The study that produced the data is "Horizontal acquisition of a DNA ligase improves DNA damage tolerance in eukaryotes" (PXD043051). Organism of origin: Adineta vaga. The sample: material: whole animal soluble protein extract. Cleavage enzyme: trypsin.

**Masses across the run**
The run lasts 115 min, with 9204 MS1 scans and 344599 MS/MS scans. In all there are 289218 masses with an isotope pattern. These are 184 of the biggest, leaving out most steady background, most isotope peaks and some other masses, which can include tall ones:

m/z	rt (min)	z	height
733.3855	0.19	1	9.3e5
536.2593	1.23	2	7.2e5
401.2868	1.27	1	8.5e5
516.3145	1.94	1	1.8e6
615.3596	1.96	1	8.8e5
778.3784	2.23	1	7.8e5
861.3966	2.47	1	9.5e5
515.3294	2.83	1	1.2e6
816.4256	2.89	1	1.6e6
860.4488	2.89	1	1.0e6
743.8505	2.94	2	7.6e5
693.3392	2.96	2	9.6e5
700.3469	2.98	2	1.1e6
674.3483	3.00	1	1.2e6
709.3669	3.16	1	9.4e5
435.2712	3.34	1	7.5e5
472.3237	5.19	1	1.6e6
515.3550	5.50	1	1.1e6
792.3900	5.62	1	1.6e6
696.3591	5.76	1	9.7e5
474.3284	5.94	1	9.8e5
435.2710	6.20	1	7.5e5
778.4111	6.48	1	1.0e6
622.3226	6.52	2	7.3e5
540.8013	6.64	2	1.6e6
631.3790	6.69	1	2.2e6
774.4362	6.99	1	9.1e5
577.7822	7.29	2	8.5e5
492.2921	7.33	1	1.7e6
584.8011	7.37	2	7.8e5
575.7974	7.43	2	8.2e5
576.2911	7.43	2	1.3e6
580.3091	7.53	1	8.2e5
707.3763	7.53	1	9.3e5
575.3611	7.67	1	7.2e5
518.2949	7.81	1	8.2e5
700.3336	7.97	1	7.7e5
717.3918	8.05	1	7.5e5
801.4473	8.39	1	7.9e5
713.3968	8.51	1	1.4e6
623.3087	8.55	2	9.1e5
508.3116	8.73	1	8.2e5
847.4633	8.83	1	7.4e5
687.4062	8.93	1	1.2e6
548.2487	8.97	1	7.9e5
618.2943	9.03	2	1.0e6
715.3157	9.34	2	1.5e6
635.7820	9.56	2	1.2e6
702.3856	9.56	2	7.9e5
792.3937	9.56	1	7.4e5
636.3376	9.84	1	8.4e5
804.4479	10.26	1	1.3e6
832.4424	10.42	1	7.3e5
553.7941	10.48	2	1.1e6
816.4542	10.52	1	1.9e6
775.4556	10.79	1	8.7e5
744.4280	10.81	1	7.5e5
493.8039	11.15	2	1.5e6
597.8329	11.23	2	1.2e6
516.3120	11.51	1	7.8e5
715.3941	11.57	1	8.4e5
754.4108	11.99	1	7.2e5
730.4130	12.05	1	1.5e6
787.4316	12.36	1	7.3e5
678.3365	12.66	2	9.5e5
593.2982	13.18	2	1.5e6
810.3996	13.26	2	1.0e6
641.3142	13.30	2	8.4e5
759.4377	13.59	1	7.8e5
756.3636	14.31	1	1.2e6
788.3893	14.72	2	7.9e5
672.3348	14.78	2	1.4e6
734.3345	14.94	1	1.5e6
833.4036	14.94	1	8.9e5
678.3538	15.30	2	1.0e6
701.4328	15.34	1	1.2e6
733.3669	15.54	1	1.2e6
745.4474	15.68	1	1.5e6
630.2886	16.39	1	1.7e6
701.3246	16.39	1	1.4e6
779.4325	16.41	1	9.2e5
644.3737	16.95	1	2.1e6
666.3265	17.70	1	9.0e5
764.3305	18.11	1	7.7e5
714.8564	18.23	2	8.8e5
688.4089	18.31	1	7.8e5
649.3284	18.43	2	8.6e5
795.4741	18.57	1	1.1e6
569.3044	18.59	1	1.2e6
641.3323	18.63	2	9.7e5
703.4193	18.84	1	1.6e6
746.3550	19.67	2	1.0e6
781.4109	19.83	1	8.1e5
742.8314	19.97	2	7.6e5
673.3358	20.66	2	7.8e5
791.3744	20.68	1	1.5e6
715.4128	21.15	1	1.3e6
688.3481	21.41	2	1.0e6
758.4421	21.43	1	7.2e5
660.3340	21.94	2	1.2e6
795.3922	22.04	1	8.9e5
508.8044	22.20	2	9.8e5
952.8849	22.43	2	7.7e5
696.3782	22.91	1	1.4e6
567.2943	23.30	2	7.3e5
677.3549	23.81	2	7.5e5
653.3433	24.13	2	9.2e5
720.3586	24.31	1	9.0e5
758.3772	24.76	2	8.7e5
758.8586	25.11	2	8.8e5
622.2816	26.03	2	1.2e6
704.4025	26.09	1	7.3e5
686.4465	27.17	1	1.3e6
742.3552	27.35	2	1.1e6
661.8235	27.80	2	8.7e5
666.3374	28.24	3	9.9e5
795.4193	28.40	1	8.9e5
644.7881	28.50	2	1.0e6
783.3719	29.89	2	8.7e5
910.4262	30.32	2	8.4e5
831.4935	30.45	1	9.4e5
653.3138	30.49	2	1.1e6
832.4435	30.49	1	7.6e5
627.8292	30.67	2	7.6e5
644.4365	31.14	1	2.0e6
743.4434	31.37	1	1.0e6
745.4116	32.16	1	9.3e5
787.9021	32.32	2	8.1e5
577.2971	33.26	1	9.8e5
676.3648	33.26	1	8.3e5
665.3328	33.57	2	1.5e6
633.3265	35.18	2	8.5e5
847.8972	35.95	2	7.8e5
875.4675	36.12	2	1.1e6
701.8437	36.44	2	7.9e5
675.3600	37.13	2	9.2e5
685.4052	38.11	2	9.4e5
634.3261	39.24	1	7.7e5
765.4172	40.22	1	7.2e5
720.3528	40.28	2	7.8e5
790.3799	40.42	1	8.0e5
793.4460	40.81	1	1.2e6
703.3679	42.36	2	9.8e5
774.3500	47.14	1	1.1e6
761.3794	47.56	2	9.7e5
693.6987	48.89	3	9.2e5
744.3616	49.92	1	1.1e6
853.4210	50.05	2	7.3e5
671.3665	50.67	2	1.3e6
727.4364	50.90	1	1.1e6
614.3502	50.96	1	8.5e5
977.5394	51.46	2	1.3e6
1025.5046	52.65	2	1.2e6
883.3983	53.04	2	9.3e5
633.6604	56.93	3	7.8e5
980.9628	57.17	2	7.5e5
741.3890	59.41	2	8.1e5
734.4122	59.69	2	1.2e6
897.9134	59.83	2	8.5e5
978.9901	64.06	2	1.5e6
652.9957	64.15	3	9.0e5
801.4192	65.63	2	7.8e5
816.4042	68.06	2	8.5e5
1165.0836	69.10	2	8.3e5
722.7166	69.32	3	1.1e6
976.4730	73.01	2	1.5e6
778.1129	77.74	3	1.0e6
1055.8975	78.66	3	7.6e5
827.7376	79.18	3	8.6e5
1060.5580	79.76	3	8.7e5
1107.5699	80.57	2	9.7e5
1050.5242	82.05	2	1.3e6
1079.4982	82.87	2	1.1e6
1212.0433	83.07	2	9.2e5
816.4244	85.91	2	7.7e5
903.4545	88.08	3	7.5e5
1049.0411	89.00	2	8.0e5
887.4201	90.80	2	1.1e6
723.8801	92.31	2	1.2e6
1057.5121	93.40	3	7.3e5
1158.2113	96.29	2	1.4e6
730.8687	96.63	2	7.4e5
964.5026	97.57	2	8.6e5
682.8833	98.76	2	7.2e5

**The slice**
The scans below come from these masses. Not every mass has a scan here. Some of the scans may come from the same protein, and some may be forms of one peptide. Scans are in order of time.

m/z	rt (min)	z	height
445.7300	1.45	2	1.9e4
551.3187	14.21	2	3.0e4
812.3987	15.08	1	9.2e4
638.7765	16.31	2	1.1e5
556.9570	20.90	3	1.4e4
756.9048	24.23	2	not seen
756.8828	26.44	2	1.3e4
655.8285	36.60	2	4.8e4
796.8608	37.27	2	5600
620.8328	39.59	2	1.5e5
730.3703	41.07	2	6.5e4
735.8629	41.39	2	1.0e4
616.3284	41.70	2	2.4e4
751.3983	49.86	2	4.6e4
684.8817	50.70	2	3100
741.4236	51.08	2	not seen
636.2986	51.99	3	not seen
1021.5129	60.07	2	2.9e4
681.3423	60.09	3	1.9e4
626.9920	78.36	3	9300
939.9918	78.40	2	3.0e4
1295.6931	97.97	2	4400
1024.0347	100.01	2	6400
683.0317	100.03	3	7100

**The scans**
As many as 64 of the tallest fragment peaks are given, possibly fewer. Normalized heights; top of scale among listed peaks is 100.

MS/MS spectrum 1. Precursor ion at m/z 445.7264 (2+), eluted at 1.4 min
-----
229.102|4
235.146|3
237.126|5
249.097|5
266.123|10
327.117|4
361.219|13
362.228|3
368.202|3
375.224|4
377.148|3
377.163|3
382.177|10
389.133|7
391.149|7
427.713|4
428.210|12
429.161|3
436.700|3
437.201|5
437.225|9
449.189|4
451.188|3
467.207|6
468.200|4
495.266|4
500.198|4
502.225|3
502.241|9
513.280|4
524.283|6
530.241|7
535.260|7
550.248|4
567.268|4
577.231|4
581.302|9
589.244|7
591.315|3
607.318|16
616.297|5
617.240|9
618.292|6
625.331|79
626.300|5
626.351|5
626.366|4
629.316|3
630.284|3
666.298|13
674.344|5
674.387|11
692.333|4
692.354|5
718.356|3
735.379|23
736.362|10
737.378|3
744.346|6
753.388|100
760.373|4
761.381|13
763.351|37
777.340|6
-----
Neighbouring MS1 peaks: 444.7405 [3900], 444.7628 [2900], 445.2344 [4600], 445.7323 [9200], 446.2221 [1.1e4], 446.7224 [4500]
Interpreted peaks: 361.22: y(3), 524.28: y(4), 625.33: y(5), 753.39: y(6), 266.12: b(2), 530.24: b(4), 607.32: y(5)-H2O, 735.38: y(6)-H2O, 736.36: y(6)-NH3, 249.10: b(2)-NH3, 502.24: a(4)
Candidates, best first:
  HQTYVSR, 99%

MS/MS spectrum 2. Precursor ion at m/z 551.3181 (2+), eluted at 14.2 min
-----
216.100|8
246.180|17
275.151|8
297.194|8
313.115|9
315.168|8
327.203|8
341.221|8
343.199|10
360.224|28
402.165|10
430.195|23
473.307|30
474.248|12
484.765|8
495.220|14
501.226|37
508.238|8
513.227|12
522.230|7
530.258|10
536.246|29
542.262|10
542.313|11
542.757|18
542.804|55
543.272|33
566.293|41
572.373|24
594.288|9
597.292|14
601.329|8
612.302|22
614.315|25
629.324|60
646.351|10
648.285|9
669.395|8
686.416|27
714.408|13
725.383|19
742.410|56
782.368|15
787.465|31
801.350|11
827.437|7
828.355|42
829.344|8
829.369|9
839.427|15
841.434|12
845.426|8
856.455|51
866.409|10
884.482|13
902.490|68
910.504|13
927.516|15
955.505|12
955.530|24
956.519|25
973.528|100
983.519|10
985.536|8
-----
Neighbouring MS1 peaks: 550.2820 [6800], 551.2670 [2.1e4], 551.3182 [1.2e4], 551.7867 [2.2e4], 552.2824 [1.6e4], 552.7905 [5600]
Interpreted peaks: 246.18: y(2), 360.22: y(3), 473.31: y(4), 572.37: y(5), 686.42: y(6), 787.47: y(7), 902.49: y(8), 973.53: y(9), 315.17: b(3), 530.26: b(5), 629.32: b(6), 742.41: b(7), 856.46: b(8), 955.53: b(9), 343.20: y(3)-NH3, 669.40: y(6)-NH3, 884.48: y(8)-H2O, 956.52: y(9)-NH3, 513.23: b(5)-NH3, 612.30: b(6)-NH3, 725.38: b(7)-NH3, 839.43: b(8)-NH3, 601.33: a(6), 542.31: prec-H2O²⁺, 542.80: prec-NH3²⁺, 216.10: internal-TN, 327.20: internal-NVL, 430.20: internal-DTNV
Candidates, best first:
  KADTNVLNVK, 99%
Probably co-isolated: RYTDYEVR, charge 2, m/z 551.27; its peaks: 536.25: b(4), 566.29: y(4), 782.37: y(6), 828.36: b(6)

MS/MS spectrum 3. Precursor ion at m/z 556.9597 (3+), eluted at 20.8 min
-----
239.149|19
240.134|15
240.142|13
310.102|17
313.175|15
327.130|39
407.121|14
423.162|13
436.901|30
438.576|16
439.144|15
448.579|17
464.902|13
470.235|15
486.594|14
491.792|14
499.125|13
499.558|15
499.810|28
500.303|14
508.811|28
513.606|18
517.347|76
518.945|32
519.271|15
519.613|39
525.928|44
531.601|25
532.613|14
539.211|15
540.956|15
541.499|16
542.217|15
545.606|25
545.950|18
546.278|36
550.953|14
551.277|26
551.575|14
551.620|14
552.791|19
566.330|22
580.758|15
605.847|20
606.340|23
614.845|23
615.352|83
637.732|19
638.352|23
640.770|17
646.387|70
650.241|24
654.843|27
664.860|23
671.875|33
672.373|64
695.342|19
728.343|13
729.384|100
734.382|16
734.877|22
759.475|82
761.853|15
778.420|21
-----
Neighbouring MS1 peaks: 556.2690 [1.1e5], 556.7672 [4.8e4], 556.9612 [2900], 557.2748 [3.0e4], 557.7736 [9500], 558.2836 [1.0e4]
Interpreted peaks: no ion series assigned
Candidates, best first: unidentified

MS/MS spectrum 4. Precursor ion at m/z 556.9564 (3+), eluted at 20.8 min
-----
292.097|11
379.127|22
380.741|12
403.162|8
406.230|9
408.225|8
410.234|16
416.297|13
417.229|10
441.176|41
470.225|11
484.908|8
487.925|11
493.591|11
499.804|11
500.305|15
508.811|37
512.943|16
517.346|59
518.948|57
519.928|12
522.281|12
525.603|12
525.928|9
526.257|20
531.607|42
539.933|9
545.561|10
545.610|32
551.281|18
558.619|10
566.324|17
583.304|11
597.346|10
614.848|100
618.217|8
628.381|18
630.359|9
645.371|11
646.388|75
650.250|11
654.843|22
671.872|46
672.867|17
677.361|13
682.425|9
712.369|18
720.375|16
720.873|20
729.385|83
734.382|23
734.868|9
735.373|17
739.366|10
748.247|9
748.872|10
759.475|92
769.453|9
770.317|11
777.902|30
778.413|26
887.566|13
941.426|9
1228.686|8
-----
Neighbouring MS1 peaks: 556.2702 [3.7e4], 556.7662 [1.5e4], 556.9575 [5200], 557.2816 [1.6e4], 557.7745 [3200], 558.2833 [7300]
Interpreted peaks: no ion series assigned
Candidates, best first: unidentified

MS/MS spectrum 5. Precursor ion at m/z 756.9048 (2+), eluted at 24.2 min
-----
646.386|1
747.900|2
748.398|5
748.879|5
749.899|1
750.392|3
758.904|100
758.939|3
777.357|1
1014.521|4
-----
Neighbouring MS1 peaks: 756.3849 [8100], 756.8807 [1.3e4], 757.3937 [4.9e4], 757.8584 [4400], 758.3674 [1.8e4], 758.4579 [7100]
Interpreted peaks: 1014.52: y(9), 747.90: prec-H2O²⁺, 748.40: prec-NH3²⁺
Candidates, best first:
  QKELPVEEQGSLR, 60%
  anything else, 40%

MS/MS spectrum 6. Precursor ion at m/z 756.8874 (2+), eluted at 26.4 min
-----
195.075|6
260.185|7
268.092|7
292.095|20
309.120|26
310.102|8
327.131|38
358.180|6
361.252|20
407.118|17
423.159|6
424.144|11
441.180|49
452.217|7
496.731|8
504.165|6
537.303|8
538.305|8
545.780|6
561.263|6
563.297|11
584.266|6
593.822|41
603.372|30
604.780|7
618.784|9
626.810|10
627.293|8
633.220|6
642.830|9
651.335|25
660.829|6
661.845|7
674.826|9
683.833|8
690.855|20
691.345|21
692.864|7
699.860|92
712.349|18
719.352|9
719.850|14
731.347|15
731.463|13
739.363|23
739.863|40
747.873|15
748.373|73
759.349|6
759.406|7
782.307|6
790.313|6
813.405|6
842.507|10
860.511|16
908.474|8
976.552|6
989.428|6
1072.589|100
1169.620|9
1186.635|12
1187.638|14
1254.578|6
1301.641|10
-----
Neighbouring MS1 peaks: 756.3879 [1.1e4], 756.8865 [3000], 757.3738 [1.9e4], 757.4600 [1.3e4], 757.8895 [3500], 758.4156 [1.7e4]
Interpreted peaks: no ion series assigned
Candidates, best first: unknown

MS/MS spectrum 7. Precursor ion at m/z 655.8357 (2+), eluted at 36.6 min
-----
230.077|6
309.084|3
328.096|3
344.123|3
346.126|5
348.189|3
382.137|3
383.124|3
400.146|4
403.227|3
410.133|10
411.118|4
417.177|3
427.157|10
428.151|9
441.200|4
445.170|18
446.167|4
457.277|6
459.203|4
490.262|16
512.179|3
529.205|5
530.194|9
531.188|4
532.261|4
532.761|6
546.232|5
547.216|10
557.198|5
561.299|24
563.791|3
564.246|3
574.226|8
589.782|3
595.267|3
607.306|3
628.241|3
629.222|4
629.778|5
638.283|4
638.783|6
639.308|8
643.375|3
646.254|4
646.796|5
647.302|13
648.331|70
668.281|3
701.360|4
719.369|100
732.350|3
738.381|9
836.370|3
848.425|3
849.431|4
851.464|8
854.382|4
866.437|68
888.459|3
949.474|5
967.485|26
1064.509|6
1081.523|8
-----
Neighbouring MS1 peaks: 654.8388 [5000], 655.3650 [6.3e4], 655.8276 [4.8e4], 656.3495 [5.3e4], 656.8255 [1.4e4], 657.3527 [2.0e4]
Interpreted peaks: 457.28: y(4), 643.38: y(6), 888.46: y(8), 563.79: y(10)²⁺, 607.31: y(11)²⁺, 668.28: b(6), 854.38: b(8), 836.37: b(8)-H2O
Candidates, best first:
  PSTHNMSVPNVK, 55%
  anything else, 45%

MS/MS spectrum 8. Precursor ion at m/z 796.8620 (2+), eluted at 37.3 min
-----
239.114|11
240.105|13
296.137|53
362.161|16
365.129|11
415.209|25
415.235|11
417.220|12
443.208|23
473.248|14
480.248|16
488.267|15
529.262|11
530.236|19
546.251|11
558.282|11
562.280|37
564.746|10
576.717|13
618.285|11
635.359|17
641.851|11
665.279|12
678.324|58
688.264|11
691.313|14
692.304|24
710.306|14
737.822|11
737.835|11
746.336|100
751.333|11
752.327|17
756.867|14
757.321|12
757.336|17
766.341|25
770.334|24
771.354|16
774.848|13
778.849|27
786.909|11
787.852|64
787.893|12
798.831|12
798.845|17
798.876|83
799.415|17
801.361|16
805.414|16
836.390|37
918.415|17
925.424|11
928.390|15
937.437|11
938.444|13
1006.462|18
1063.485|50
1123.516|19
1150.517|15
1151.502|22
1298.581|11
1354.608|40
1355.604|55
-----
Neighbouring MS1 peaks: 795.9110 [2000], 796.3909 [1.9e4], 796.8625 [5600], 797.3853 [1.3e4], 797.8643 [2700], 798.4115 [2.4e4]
Interpreted peaks: 562.28: y(4), 691.31: y(5), 1006.46: y(8), 1063.49: y(9), 1150.52: y(10), 1354.61: y(12), 746.34: y(13)²⁺, 239.11: b(2), 296.14: b(3), 443.21: b(4), 530.24: b(5), 737.82: y(13)-NH3²⁺, 415.21: a(4), 787.85: prec-H2O²⁺, 1355.60: y(12) M+1
Candidates, best first:
  THGFSGSDLENLC(cam)R, 99%

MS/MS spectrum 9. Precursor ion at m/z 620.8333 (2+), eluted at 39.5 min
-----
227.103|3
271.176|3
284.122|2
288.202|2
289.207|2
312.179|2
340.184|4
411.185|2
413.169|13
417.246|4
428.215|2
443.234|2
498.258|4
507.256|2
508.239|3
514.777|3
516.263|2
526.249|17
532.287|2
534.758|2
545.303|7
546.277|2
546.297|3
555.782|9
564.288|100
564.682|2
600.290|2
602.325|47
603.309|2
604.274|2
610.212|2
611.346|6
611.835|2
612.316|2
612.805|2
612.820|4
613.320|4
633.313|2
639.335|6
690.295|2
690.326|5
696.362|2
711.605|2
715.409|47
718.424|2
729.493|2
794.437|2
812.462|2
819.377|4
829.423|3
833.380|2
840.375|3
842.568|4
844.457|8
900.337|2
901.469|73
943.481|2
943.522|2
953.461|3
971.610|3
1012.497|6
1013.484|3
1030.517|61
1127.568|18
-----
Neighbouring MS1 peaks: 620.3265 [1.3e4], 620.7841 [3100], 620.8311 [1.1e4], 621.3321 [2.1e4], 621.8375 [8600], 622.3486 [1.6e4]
Interpreted peaks: 288.20: y(2), 417.25: y(3), 545.30: y(4), 602.33: y(5), 715.41: y(6), 844.46: y(7), 901.47: y(8), 1030.52: y(9), 1127.57: y(10), 564.29: y(10)²⁺, 340.18: b(3), 526.25: b(5), 639.34: b(6), 696.36: b(7), 953.46: b(9), 271.18: y(2)-NH3, 1012.50: y(9)-H2O, 1013.48: y(9)-NH3, 508.24: b(5)-H2O, 498.26: a(5), 612.32: prec-NH3²⁺, 227.10: internal-PE, 284.12: internal-PEG, 413.17: internal-PEGE, 428.22: internal-ELGQ
Candidates, best first:
  LPEGELGQEIR, 99%

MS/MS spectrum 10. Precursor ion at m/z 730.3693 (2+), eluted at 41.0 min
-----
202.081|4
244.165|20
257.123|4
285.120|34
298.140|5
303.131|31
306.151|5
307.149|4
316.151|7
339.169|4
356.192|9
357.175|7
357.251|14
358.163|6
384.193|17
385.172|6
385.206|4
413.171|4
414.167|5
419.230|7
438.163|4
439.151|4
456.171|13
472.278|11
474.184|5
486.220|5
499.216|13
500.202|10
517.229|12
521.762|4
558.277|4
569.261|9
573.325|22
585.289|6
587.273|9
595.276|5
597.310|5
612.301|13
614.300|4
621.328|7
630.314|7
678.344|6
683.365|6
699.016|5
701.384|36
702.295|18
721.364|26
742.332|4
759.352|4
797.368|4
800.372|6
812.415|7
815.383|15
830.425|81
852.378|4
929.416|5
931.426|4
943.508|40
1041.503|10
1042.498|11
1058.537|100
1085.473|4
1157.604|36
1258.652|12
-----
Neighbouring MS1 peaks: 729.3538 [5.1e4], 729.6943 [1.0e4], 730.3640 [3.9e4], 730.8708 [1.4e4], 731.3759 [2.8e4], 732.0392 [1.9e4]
Interpreted peaks: 244.17: y(2), 357.25: y(3), 472.28: y(4), 573.33: y(5), 701.38: y(6), 830.43: y(7), 943.51: y(8), 1058.54: y(9), 1157.60: y(10), 1258.65: y(11), 202.08: b(2), 303.13: b(3), 517.23: b(5), 630.31: b(6), 759.35: b(7), 683.37: y(6)-H2O, 812.42: y(7)-H2O, 1041.50: y(9)-NH3, 678.34: y(12)-NH3²⁺, 285.12: b(3)-H2O, 384.19: b(4)-H2O, 385.17: b(4)-NH3, 499.22: b(5)-H2O, 500.20: b(5)-NH3, 612.30: b(6)-H2O, 742.33: b(7)-NH3, 1085.47: b(10)-H2O, 721.36: prec-H2O²⁺, 298.14: internal-TVD-H2O, 316.15: internal-TVD, 358.16: internal-DIE, 474.18: internal-EQTD, 486.22: internal-DIEQ, 1042.50: y(9)-NH3 M+1
Candidates, best first:
  SNTVDIEQTDLPK, 99%

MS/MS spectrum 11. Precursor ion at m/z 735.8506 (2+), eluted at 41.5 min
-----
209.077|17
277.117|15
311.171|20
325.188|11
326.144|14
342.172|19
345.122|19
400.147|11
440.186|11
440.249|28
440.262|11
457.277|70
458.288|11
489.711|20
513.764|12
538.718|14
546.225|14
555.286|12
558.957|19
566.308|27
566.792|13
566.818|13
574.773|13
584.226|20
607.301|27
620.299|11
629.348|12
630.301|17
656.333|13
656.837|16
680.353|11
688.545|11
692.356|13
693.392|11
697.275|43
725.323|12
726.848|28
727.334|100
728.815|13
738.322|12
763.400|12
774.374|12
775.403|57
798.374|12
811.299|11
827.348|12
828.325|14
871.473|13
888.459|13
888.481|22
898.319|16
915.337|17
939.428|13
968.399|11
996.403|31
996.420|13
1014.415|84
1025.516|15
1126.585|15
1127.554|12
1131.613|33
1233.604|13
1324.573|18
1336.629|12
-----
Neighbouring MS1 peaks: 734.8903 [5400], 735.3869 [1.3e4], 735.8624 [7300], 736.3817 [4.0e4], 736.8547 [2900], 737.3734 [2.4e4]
Interpreted peaks: 457.28: y(4), 888.46: y(8), 1025.52: y(9), 607.30: y(11)²⁺, 345.12: b(3), 697.28: b(6), 915.34: b(8), 1014.42: b(9), 1324.57: b(12), 440.25: y(4)-NH3, 898.32: b(8)-NH3, 996.40: b(9)-H2O, 726.85: prec-H2O²⁺, 727.33: prec-NH3²⁺, 311.17: internal-VPN, 326.14: internal-STH, 440.19: internal-STHN
Candidates, best first:
  C(cam)PSTHNMSVPNVK, 99%

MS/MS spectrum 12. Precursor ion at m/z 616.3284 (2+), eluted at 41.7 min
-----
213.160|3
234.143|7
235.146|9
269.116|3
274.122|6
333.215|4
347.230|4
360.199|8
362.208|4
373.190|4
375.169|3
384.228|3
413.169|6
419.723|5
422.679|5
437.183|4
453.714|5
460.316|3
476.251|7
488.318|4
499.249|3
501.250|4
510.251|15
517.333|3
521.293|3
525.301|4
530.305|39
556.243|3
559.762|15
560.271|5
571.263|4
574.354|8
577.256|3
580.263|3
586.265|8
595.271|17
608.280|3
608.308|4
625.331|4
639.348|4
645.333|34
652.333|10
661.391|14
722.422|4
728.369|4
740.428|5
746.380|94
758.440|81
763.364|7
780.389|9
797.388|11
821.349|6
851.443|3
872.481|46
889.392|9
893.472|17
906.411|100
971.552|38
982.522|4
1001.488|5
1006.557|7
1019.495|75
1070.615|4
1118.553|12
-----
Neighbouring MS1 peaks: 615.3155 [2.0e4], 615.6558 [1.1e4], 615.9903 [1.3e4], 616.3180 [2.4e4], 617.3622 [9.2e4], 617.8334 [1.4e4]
Interpreted peaks: 360.20: y(3), 530.31: y(5), 645.33: y(6), 746.38: y(7), 906.41: y(8), 453.71: y(8)²⁺, 1019.50: y(9), 510.25: y(9)²⁺, 1118.55: y(10), 213.16: b(2), 728.37: y(7)-H2O, 889.39: y(8)-NH3, 1001.49: y(9)-H2O, 501.25: y(9)-H2O²⁺, 274.12: internal-IC(cam), 373.19: internal-VIC(cam), 375.17: internal-IC(cam)T
Candidates, best first:
  IVIC(cam)TDGLANR, 98%

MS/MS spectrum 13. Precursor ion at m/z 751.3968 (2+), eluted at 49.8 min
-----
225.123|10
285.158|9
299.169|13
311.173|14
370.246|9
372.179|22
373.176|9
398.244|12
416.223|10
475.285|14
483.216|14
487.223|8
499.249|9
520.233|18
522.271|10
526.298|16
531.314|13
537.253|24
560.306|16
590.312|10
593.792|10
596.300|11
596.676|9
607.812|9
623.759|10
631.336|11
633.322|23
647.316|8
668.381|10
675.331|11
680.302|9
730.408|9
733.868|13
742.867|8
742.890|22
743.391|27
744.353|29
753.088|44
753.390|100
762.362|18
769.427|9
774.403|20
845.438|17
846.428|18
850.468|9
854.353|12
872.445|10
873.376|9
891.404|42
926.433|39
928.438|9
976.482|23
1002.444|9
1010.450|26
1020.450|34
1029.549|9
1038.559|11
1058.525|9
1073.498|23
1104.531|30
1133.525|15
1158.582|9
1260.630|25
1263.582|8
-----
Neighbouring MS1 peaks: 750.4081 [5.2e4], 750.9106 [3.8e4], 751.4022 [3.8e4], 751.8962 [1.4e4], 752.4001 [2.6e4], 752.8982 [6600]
Interpreted peaks: 560.31: y(5), 675.33: y(6), 774.40: y(7), 845.44: y(8), 976.48: y(9), 1104.53: y(10), 1260.63: y(12), 299.17: b(3), 398.24: b(4), 526.30: b(5), 593.79: y(11)-NH3²⁺, 225.12: b(2)-NH3, 370.25: a(4), 742.87: prec-NH3²⁺
Candidates, best first:
  LQGVQMAVDANLDK, 90%

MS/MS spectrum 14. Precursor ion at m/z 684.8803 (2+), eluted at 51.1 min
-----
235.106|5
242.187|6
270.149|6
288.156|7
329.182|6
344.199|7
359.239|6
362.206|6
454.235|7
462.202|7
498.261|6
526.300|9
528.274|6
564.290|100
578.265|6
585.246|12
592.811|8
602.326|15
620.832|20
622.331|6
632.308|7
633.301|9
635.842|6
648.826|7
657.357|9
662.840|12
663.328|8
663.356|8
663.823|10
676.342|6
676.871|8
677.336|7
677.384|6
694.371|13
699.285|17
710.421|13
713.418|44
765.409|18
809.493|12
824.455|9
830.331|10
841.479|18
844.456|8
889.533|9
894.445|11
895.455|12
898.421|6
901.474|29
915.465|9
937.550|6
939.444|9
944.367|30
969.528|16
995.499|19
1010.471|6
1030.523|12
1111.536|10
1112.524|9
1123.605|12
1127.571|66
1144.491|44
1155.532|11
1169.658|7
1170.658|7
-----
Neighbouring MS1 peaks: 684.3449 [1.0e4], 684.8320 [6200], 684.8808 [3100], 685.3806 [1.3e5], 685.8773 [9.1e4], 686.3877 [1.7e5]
Relative to scan 9, the neutral mass is about 128.09 Da heavier. Recurring here: scan 9's y(5), y(7), y(8), y(9), y(10) and y(10)²⁺. Shifted by that mass: scan 9's b(7) to 824.46 (b(8) here).
Interpreted peaks: 602.33: y(5), 844.46: y(7), 901.47: y(8), 1030.52: y(9), 1127.57: y(10), 564.29: y(10)²⁺, 620.83: y(11)²⁺, 242.19: b(2), 824.46: b(8), 528.27: y(4)-NH3
Candidates, best first:
  KLPEGELGQEIR, 99%

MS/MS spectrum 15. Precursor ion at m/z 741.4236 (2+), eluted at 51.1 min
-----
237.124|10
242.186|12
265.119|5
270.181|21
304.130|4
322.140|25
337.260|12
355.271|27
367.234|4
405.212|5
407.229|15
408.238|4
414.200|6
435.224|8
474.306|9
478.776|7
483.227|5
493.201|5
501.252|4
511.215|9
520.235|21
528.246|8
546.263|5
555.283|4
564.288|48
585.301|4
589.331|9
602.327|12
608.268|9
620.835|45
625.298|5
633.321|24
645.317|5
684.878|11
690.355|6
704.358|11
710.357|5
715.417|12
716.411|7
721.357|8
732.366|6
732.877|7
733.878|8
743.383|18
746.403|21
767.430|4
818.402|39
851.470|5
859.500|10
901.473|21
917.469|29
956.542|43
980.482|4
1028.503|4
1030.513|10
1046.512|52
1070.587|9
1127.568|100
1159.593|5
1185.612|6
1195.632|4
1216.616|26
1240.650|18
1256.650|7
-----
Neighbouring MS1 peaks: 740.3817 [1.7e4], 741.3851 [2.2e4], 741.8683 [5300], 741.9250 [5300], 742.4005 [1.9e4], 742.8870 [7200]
Compared with scan 14, this peptide measures about 113.09 Da heavier. Recurring here: scan 14's y(5), y(8), y(9), y(10), y(10)²⁺ and y(11)²⁺. Shifted by that mass: that scan's b(2) to 355.27 (b(3) here).
Interpreted peaks: 602.33: y(5), 715.42: y(6), 901.47: y(8), 1030.51: y(9), 1127.57: y(10), 564.29: y(10)²⁺, 1240.65: y(11), 620.84: y(11)²⁺, 684.88: y(12)²⁺, 242.19: b(2), 355.27: b(3), 767.43: b(7), 585.30: y(5)-NH3, 555.28: y(10)-H2O²⁺, 337.26: b(3)-H2O
Candidates, best first:
  IKLPEGELGQEIR, 70%
  LKLPEGELGQEIR, 30%

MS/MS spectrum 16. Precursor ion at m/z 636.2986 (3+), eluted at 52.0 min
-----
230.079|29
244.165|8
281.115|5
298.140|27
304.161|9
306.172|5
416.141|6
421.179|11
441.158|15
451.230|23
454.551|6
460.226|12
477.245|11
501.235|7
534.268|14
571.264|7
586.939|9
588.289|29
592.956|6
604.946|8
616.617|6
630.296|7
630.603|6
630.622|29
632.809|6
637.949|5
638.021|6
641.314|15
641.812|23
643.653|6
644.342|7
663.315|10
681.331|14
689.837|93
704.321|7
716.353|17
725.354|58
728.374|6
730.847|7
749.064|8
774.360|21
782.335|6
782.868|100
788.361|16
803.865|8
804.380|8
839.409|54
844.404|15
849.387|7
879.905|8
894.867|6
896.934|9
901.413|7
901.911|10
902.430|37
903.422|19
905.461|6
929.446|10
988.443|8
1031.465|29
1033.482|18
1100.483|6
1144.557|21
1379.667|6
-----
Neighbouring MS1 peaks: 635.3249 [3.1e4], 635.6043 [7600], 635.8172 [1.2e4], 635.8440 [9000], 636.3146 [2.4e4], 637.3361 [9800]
Interpreted peaks: 304.16: y(2), 451.23: y(3), 588.29: y(4), 716.35: y(5), 902.43: y(6), 1031.47: y(7), 1144.56: y(8), 641.31: y(9)²⁺, 689.84: y(10)²⁺, 725.35: y(11)²⁺, 782.87: y(12)²⁺, 839.41: y(13)²⁺, 230.08: b(2), 571.26: y(4)-NH3, 774.36: y(12)-NH3²⁺, 441.16: b(4)-NH3, 988.44: b(9)-NH3, 630.30: prec-H2O³⁺, 630.62: prec-NH3³⁺, 477.25: internal-PHIE, 641.81: y(9)²⁺ M+1
Candidates, best first:
  DNIDAPHIEWQHFER, 99%

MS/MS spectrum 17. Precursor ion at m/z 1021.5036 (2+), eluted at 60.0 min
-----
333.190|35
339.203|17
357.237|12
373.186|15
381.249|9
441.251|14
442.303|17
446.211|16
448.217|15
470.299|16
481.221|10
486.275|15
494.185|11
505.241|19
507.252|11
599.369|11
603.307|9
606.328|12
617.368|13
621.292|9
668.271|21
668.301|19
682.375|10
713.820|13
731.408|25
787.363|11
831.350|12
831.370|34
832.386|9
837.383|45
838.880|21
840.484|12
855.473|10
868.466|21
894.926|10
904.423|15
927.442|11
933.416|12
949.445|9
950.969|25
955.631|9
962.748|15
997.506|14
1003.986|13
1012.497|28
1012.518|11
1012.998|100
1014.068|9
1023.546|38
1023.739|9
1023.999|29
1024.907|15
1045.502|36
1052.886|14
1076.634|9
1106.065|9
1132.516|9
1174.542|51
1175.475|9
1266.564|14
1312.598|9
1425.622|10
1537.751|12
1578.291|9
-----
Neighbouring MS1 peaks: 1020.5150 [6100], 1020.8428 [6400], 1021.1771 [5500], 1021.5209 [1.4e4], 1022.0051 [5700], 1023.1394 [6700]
Interpreted peaks: 333.19: y(3), 448.22: y(4), 505.24: y(5), 668.30: y(6), 831.37: y(7), 1045.50: y(9), 1174.54: y(10), 1425.62: y(12), 837.38: y(14)²⁺, 470.30: b(5), 617.37: b(6), 731.41: b(7), 868.47: b(8), 997.51: b(9), 606.33: b(11)²⁺, 1537.75: b(13), 442.30: a(5), 1012.50: prec-H2O²⁺, 1013.00: prec-NH3²⁺
Candidates, best first:
  AALLTFNHEITYYGDGTR, 90%
  AALLTFNHELTYYGDGTR, 10%

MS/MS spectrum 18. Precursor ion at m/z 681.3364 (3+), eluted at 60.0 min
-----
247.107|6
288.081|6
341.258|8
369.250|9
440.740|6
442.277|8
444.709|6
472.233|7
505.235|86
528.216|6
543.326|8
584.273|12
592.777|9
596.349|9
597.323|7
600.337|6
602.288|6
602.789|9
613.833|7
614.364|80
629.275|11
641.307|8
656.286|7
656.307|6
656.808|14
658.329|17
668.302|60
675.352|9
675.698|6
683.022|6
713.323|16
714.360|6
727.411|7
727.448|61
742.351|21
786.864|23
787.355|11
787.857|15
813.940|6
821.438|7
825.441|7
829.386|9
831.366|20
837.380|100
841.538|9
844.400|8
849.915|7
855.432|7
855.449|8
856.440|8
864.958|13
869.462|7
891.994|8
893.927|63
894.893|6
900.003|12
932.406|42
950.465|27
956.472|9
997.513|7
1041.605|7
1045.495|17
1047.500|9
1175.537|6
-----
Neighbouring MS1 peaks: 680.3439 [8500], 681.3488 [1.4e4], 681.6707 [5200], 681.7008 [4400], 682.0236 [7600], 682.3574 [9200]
Same neutral mass as scan 17, at another charge and at about the same time. Recurring here: scan 17's b(9), y(5), y(6), y(7), y(9) and y(14)²⁺.
Interpreted peaks: 505.24: y(5), 668.30: y(6), 831.37: y(7), 932.41: y(8), 1045.50: y(9), 656.31: y(11)²⁺, 713.32: y(12)²⁺, 786.86: y(13)²⁺, 837.38: y(14)²⁺, 893.93: y(15)²⁺, 950.47: y(16)²⁺, 369.25: b(4), 997.51: b(9), 597.32: b(11)-H2O²⁺, 341.26: a(4), 528.22: internal-FNHE
Candidates, best first:
  AALLTFNHEITYYGDGTR, 90%
  AALLTFNHELTYYGDGTR, 10%

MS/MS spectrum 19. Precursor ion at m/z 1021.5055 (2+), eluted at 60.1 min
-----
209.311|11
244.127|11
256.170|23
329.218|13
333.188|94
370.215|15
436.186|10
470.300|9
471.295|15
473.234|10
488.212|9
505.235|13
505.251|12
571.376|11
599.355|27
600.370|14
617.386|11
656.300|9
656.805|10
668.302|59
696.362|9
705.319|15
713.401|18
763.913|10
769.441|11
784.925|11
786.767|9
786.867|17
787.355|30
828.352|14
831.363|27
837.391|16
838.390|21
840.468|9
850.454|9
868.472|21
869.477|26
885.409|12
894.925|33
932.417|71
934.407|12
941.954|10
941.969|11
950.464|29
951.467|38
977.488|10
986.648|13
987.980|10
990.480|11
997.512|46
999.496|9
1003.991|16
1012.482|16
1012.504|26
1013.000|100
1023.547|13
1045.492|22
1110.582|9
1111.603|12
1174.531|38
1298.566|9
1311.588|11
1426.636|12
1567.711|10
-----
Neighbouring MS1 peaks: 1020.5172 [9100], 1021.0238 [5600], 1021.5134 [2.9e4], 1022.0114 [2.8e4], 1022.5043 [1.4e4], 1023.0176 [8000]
Same precursor as scan 17 and at about the same time. Shared peaks include scan 17's b(9), y(3), y(5), y(6), y(7), y(9), y(10) and y(14)²⁺.
Interpreted peaks: 333.19: y(3), 505.24: y(5), 668.30: y(6), 831.36: y(7), 932.42: y(8), 1045.49: y(9), 1174.53: y(10), 1311.59: y(11), 656.30: y(11)²⁺, 786.87: y(13)²⁺, 837.39: y(14)²⁺, 950.46: y(16)²⁺, 256.17: b(3), 470.30: b(5), 868.47: b(8), 997.51: b(9), 1110.58: b(10), 488.21: y(5)-NH3, 885.41: y(15)-NH3²⁺, 941.95: y(16)-NH3²⁺, 977.49: y(17)-NH3²⁺, 599.36: b(6)-H2O, 713.40: b(7)-H2O, 850.45: b(8)-H2O, 840.47: a(8), 1012.50: prec-H2O²⁺, 1013.00: prec-NH3²⁺, 656.81: y(11)²⁺ M+1
Candidates, best first:
  AALLTFNHEITYYGDGTR, 90%
  AALLTFNHELTYYGDGTR, 10%

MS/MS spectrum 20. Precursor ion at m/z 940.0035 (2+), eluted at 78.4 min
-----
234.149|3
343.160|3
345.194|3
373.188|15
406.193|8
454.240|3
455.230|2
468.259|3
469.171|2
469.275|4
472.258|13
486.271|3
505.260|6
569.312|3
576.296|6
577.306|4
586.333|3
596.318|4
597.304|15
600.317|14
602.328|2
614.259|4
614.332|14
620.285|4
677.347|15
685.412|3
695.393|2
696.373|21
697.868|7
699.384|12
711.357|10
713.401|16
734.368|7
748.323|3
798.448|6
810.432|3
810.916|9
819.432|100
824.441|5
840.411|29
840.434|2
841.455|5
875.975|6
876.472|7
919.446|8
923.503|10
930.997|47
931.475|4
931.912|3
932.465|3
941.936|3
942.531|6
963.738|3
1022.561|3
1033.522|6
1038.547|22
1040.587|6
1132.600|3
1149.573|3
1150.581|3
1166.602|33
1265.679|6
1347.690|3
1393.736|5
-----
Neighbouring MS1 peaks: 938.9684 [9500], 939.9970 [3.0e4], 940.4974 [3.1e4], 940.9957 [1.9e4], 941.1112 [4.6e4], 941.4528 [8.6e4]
Interpreted peaks: 234.15: y(2), 406.19: y(4), 505.26: y(5), 576.30: y(6), 677.35: y(7), 840.41: y(8), 1038.55: y(10), 1166.60: y(11), 1265.68: y(12), 1393.74: y(13), 819.43: y(15)²⁺, 875.98: y(16)²⁺, 486.27: b(4), 614.33: b(5), 713.40: b(6), 841.46: b(7), 1149.57: y(11)-NH3, 810.43: y(15)-H2O²⁺, 810.92: y(15)-NH3²⁺, 468.26: b(4)-H2O, 596.32: b(5)-H2O, 597.30: b(5)-NH3, 695.39: b(6)-H2O, 696.37: b(6)-NH3, 824.44: b(7)-NH3, 923.50: b(8)-NH3, 1022.56: b(9)-NH3, 586.33: a(5), 931.00: prec-H2O²⁺, 343.16: internal-AVDG, 373.19: internal-PFQ, 472.26: internal-PFQV, 600.32: internal-PFQVQ, 699.38: internal-PFQVQV, 876.47: y(16)²⁺ M+1, 1150.58: y(11)-NH3 M+1
Candidates, best first:
  QLPFQVQVVYTAVDGSK, 99%

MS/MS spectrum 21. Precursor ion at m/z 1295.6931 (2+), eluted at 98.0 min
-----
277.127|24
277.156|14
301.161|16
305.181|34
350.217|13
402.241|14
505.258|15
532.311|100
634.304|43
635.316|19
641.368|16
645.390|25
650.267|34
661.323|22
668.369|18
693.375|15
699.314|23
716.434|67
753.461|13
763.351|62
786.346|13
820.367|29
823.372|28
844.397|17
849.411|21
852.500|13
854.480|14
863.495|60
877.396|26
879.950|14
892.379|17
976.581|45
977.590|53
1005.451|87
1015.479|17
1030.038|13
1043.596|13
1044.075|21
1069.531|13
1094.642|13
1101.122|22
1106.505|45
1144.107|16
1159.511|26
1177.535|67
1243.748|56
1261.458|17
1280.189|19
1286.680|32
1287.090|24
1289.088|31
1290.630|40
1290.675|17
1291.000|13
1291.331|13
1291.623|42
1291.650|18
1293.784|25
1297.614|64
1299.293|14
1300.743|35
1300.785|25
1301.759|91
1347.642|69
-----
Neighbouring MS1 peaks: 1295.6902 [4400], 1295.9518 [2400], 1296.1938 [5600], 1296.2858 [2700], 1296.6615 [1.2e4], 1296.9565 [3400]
Interpreted peaks: no ion series assigned
Candidates, best first: no peptide assigned

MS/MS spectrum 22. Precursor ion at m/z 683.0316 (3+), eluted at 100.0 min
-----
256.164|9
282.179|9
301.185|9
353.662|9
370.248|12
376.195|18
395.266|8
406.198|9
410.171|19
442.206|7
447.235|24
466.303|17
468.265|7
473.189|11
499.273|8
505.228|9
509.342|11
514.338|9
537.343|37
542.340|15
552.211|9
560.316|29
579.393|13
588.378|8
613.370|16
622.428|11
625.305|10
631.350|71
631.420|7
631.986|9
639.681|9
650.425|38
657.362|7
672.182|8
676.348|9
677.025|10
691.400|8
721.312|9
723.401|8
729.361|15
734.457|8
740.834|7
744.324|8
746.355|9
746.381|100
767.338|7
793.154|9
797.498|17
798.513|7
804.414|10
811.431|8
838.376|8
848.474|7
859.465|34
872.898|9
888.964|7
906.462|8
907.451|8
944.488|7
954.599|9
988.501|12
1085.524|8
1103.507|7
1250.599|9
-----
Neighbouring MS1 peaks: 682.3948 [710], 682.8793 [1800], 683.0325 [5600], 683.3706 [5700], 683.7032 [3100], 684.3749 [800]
Interpreted peaks: 376.20: y(3), 447.24: y(4), 560.32: y(5), 631.35: y(6), 746.38: y(7), 859.47: y(8), 988.50: y(9), 1250.60: y(11), 256.16: b(3), 537.34: b(6), 650.43: b(7), 797.50: b(8), 729.36: y(7)-NH3, 1085.52: y(10)-H2O, 509.34: a(6), 622.43: a(7), 677.03: prec-H2O³⁺, 395.27: internal-PAII, 410.17: internal-FFD, 473.19: internal-DEID, 505.23: internal-FDEI
Candidates, best first:
  LAAPAIIFFDEIDAIANSR, 99%

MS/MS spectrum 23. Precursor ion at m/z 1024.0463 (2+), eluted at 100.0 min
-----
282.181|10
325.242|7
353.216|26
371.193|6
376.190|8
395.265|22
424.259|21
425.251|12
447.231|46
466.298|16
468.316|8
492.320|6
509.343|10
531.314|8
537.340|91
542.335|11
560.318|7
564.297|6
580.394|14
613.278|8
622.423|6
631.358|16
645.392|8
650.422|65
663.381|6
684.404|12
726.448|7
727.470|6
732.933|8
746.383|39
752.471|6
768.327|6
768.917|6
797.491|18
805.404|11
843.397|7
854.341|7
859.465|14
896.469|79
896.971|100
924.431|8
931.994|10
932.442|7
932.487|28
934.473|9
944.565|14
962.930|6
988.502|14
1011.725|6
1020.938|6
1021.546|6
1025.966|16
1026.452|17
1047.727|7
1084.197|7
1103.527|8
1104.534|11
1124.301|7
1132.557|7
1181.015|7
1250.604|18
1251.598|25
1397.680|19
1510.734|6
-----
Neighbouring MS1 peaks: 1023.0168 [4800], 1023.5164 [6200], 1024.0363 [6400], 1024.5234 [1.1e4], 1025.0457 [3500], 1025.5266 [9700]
Same neutral mass as scan 22, at another charge and at about the same time. Recurring here: scan 22's y(3), y(4), y(5), y(6), y(7), y(8), y(9) and y(11).
Interpreted peaks: 376.19: y(3), 447.23: y(4), 560.32: y(5), 631.36: y(6), 746.38: y(7), 859.47: y(8), 988.50: y(9), 1103.53: y(10), 1250.60: y(11), 1397.68: y(12), 1510.73: y(13), 896.47: y(16)²⁺, 931.99: y(17)²⁺, 353.22: b(4), 424.26: b(5), 537.34: b(6), 650.42: b(7), 797.49: b(8), 944.57: b(9), 509.34: a(6), 282.18: internal-PAI, 371.19: internal-DAIA, 395.27: internal-PAII, 542.34: internal-PAIIF, 896.97: y(16)²⁺ M+1, 1251.60: y(11) M+1
Candidates, best first:
  LAAPAIIFFDEIDAIANSR, 99%

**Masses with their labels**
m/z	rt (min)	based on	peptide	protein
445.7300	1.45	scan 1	HQTYVSR	VWFA domain-containing protein (A0A814LF33)
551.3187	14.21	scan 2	KADTNVLNVK	VWFA domain-containing protein (A0A814LF33)
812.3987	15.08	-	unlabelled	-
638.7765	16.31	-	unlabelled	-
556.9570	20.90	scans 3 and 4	unlabelled	-
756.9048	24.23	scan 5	QKELPVEEQGSLR (uncertain)	FRG1-like protein (A0A814YMF0), if the peptide is right
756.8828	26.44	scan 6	unlabelled	-
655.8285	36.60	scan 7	PSTHNMSVPNVK (uncertain)	Eukaryotic translation initiation factor 5A (A0A815ARL5), if the peptide is right
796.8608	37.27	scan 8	THGFSGSDLENLC(cam)R	AAA+ ATPase domain-containing protein (A0A814E4H2)
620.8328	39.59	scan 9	LPEGELGQEIR	Eukaryotic translation initiation factor 5A (A0A815ARL5)
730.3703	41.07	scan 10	SNTVDIEQTDLPK	VWFA domain-containing protein (A0A814LF33)
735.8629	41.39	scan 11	C(cam)PSTHNMSVPNVK	Eukaryotic translation initiation factor 5A (A0A815ARL5)
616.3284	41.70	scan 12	IVIC(cam)TDGLANR	VWFA domain-containing protein (A0A814LF33)
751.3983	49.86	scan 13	LQGVQMAVDANLDK	VWFA domain-containing protein (A0A814LF33)
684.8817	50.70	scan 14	KLPEGELGQEIR	Eukaryotic translation initiation factor 5A (A0A815ARL5)
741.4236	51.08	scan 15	IKLPEGELGQEIR (I or L uncertain)	Eukaryotic translation initiation factor 5A (A0A815ARL5)
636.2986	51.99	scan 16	DNIDAPHIEWQHFER	AAA+ ATPase domain-containing protein (A0A814E4H2)
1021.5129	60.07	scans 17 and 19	AALLTFNHEITYYGDGTR	VWFA domain-containing protein (A0A814LF33)
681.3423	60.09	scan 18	AALLTFNHEITYYGDGTR	VWFA domain-containing protein (A0A814LF33)
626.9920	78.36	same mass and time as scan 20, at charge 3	QLPFQVQVVYTAVDGSK	VWFA domain-containing protein (A0A814LF33)
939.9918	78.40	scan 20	QLPFQVQVVYTAVDGSK	VWFA domain-containing protein (A0A814LF33)
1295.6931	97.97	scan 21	unlabelled	-
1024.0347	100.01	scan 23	LAAPAIIFFDEIDAIANSR	AAA+ ATPase domain-containing protein (A0A814E4H2)
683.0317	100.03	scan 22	LAAPAIIFFDEIDAIANSR	AAA+ ATPase domain-containing protein (A0A814E4H2)

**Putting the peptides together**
- Scans 1, 2, 10, 12, 13, 17, 18, 19 and 20: 7 peptides of VWFA domain-containing protein (EDS130_LOCUS18120, A0A814LF33, Adineta ricciae). These scans cover residues 64-73, 122-134, 207-227, 237-254, 327-337 and 494-510 of its 743 residues.
- Scans 8, 16, 22 and 23: 3 peptides of AAA+ ATPase domain-containing protein (JYZ213_LOCUS14047, A0A814E4H2, Adineta steineri). These scans cover residues 525-538, 675-693 and 808-822 of its 848 residues.
- Scans 9, 11, 14 and 15: 4 peptides of Eukaryotic translation initiation factor 5A (BJG266_LOCUS18455, A0A815ARL5, Adineta steineri). These scans cover residues 82-94 and 122-134 of its 167 residues. Scan 7 may belong here too.